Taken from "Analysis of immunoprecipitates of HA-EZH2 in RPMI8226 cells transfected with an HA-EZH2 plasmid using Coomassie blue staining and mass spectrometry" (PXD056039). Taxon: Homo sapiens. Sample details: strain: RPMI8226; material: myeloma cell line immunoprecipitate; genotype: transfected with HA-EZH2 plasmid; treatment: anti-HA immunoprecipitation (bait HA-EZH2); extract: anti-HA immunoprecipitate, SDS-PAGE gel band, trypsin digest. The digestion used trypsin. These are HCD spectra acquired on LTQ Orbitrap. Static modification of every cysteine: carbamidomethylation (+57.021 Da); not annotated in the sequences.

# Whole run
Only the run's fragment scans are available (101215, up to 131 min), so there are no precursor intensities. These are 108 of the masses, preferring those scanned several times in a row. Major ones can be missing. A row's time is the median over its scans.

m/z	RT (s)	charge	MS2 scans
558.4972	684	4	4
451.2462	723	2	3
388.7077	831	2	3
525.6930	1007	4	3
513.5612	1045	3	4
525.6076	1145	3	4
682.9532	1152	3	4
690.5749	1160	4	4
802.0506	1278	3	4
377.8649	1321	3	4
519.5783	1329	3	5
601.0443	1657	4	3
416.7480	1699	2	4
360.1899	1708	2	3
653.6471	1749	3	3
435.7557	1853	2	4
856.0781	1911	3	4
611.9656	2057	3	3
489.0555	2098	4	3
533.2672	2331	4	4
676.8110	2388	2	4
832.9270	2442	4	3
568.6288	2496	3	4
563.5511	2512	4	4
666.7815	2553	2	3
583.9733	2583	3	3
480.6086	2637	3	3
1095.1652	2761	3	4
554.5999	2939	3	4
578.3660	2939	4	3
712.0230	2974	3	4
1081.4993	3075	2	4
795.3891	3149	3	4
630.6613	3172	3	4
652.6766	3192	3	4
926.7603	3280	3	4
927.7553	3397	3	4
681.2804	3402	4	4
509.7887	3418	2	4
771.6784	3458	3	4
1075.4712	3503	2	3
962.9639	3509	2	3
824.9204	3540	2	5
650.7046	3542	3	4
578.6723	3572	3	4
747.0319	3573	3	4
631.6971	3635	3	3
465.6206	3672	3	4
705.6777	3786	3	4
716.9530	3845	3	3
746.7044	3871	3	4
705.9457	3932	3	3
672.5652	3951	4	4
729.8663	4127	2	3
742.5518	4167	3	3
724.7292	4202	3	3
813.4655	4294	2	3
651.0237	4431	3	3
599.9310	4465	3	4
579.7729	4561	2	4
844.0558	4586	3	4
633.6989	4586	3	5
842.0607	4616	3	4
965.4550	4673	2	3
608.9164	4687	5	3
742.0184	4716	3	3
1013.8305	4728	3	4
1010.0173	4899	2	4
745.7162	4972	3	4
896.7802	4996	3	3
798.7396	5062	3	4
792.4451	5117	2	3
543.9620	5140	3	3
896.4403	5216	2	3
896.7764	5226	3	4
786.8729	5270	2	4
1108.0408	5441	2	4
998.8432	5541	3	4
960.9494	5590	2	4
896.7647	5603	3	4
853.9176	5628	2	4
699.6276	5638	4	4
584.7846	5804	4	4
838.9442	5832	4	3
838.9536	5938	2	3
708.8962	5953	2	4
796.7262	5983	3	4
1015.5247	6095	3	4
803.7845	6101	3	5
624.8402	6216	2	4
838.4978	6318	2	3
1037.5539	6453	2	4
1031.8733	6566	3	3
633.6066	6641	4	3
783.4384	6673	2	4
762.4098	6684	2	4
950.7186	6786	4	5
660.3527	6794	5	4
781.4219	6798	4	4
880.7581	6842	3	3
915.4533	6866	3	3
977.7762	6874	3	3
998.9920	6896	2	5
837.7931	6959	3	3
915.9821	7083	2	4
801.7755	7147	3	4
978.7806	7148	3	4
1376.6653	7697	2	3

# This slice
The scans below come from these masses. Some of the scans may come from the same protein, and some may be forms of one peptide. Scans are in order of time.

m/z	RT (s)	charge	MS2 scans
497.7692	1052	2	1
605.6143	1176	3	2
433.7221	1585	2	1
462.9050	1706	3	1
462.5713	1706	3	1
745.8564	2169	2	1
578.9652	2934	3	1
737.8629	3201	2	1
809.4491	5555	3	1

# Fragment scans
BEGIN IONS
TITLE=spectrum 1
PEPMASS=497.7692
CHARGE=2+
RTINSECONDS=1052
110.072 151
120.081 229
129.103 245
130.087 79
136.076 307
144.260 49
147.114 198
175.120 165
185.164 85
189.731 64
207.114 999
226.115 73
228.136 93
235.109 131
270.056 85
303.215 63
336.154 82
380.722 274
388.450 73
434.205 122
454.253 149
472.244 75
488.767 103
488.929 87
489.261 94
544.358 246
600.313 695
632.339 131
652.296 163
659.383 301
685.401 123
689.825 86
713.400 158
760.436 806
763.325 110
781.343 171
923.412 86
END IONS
Putative peptide: SFTDQLRK, 99%
Source protein: Protein argonaute-4 (AGO4, Q9HCK5)
What each peak is:
F immonium 120.081
y1-H2O 129.103
y1-NH3 130.087
y1 147.114
a2 207.114
b2 235.109
y2 303.215
b3 336.154
y6^2+ 380.722
y7^2+ 454.253
parent-H2O^2+ 488.767
parent-NH3^2+ 489.261
y4 544.358
y5 659.383
y6 760.436
Probable second peptide in the scan: LRSDAGLESDTAMK, 3+, precursor 498.58. Ions: b6 600.313, y6 652.296, b7 713.400, y7 781.343

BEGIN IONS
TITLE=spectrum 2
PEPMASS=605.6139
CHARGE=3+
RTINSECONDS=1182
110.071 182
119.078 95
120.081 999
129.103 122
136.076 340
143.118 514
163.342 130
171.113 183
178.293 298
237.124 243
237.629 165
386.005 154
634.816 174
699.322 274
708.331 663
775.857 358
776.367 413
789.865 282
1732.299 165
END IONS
Putative peptide: AVQIHHDTQHTM(ox)YFA, 90%
Source protein: Protein argonaute-4 (AGO4, Q9HCK5)
What each peak is:
H immonium 110.071
F immonium 120.081
Y immonium 136.076
a2 143.118
b2 171.113
y2 237.124
b11^2+ 634.816
b12-H2O^2+ 699.322
b12^2+ 708.331
b13^2+ 789.865

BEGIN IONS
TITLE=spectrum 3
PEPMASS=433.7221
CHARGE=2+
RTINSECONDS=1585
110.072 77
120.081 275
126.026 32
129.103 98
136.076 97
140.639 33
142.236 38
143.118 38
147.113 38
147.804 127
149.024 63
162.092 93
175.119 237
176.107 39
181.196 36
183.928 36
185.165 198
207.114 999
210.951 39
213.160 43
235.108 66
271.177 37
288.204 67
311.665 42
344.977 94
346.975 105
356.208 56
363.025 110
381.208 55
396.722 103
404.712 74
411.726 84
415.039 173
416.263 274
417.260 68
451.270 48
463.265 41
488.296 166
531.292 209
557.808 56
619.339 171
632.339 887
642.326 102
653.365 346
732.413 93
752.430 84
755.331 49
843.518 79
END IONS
Against scan 1, this peptide measures about 128.09 Da lighter. Recurring here: scan 1's b2. Moved by the same mass: scan 1's y2 to 175.119 (y1 here), y4 to 416.263 (y3 here), y5 to 531.292 (y4 here), y6 to 632.339 (y5 here).
Putative peptide: SFTDQLR, 95%
Source protein: Protein argonaute-4 (AGO4, Q9HCK5)
What each peak is:
F immonium 120.081
y1 175.119
a2 207.114
b2 235.108
y2-NH3 271.177
y2 288.204
y3 416.263
y4 531.292
y5 632.339

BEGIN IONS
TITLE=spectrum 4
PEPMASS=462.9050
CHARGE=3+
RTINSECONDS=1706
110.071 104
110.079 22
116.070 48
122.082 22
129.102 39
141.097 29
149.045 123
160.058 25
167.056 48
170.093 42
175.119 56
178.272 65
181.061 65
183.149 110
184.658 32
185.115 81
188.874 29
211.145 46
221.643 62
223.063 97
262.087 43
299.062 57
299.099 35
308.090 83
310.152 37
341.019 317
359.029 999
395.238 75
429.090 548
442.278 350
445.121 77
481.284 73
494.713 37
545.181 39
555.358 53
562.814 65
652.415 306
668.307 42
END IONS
Putative peptide: NM(ox)YTAHPLPIGR picked at isotope +1, 99%
Source protein: Protein argonaute-4 (AGO4, Q9HCK5)
What each peak is:
H immonium 110.071
y1 175.119
y4^2+ 221.643
b2 262.087
internal-TAH 310.152
y7^2+ 395.238
y4 442.278
y9^2+ 481.284
y5 555.358
y10^2+ 562.814
y6 652.415

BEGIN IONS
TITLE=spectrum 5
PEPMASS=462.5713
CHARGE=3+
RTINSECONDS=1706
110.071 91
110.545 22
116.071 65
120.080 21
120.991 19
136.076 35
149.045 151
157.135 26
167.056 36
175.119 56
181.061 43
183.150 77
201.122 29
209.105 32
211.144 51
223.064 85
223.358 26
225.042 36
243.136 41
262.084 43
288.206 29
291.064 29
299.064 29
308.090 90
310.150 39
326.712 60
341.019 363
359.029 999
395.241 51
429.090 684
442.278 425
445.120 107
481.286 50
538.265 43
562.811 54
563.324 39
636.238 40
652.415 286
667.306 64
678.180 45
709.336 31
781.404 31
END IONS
Putative peptide: NM(ox)YTAHPLPIGR, 99%
Source protein: Protein argonaute-4 (AGO4, Q9HCK5)
What each peak is:
H immonium 110.071
Y immonium 136.076
y1 175.119
b2 262.084
internal-TAH 310.150
y6^2+ 326.712
y7^2+ 395.241
y4 442.278
y9^2+ 481.286
y10^2+ 562.811
y6 652.415

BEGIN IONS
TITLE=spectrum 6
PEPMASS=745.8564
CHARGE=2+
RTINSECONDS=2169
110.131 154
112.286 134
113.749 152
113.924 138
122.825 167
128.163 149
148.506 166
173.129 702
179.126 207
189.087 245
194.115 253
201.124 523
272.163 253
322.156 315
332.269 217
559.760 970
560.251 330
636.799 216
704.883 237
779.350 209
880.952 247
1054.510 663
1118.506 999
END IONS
Putative peptide: TVATPNQGVWDM(ox)R, 90%
Source protein: Protein argonaute-4 (AGO4, Q9HCK5)
What each peak is:
a2 173.129
b2 201.124
b3 272.163
y2 322.156
y9^2+ 559.760
y11-H2O^2+ 636.799
y6 779.350
y9-CH4SO 1054.510
y9 1118.506

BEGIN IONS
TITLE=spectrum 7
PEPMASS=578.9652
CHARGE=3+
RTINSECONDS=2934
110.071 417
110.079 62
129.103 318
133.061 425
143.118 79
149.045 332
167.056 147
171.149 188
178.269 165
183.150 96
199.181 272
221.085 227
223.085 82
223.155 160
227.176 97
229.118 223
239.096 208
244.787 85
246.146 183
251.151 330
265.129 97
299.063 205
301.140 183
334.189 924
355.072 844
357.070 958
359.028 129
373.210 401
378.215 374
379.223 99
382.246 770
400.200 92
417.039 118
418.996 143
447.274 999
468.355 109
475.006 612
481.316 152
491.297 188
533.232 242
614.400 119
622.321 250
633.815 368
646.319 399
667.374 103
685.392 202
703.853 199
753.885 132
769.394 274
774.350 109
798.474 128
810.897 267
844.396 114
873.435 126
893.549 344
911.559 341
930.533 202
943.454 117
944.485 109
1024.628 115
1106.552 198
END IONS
Putative peptide: IDVYHYDVDIKPEK picked at isotope +1, 80%
Source protein: Protein argonaute-4 (AGO4, Q9HCK5), if the peptide is right
What each peak is:
H immonium 110.071
y1-H2O 129.103
b2 229.118
y4^2+ 251.151
y3 373.210
y10^2+ 622.321
y11^2+ 703.853
y13^2+ 810.897

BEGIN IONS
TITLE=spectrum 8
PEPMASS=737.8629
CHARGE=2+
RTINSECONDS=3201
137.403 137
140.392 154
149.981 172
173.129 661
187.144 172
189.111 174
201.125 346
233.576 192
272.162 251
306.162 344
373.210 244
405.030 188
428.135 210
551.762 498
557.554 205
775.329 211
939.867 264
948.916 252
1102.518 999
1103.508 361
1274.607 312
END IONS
Against scan 6, this peptide measures about 15.99 Da lighter. Shared peaks include scan 6's b2 and b3. Moved by the same mass, divided by the ion's charge: scan 6's y2 to 306.162, y9 to 1102.518, y9^2+ to 551.762.
Putative peptide: TVATPNQGVWDMR, 90%
Source protein: Protein argonaute-4 (AGO4, Q9HCK5)
What each peak is:
a2 173.129
b2 201.125
b3 272.162
y2 306.162
b4 373.210
y9^2+ 551.762
y9 1102.518
y11 1274.607

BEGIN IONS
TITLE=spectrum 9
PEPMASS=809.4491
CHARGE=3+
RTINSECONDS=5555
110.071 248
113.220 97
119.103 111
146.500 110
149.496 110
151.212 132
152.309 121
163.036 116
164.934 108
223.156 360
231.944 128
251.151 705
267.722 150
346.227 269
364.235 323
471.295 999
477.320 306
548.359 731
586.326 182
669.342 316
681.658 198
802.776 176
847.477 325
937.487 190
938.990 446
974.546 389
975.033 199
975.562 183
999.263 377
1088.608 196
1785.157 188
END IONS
Putative peptide: IHLLAVQNMAKPKQAACYLVR picked at isotope +2, 50%
Source protein: BEN domain-containing protein 2 (BEND2, Q8NDZ0), if the peptide is right
What each peak is:
H immonium 110.071
a2 223.156
b2 251.151
b3-H2O 346.227
b3 364.235
b4 477.320
b5 548.359
parent-H2O^3+ 802.776

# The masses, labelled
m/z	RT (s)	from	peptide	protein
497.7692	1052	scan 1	SFTDQLRK	AGO4
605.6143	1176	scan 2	AVQIHHDTQHTM(ox)YFA	AGO4
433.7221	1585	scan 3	SFTDQLR	AGO4
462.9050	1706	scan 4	NM(ox)YTAHPLPIGR picked at isotope +1	AGO4
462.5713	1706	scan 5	NM(ox)YTAHPLPIGR	AGO4
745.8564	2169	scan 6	TVATPNQGVWDM(ox)R	AGO4
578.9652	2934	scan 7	IDVYHYDVDIKPEK picked at isotope +1 (uncertain)	AGO4, if the peptide is right
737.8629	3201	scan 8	TVATPNQGVWDMR	AGO4
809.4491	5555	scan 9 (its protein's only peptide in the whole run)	IHLLAVQNMAKPKQAACYLVR picked at isotope +2 (uncertain)	BEND2, if the peptide is right (rests on one peptide)

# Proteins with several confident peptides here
- Scans 1, 2, 3, 4, 5, 6 and 8: 5 peptides of Protein argonaute-4 (AGO4, Q9HCK5). These scans cover residues 89-100, 418-430, 461-468 and 847-861 of its 861 residues. Scan 7 may belong here too.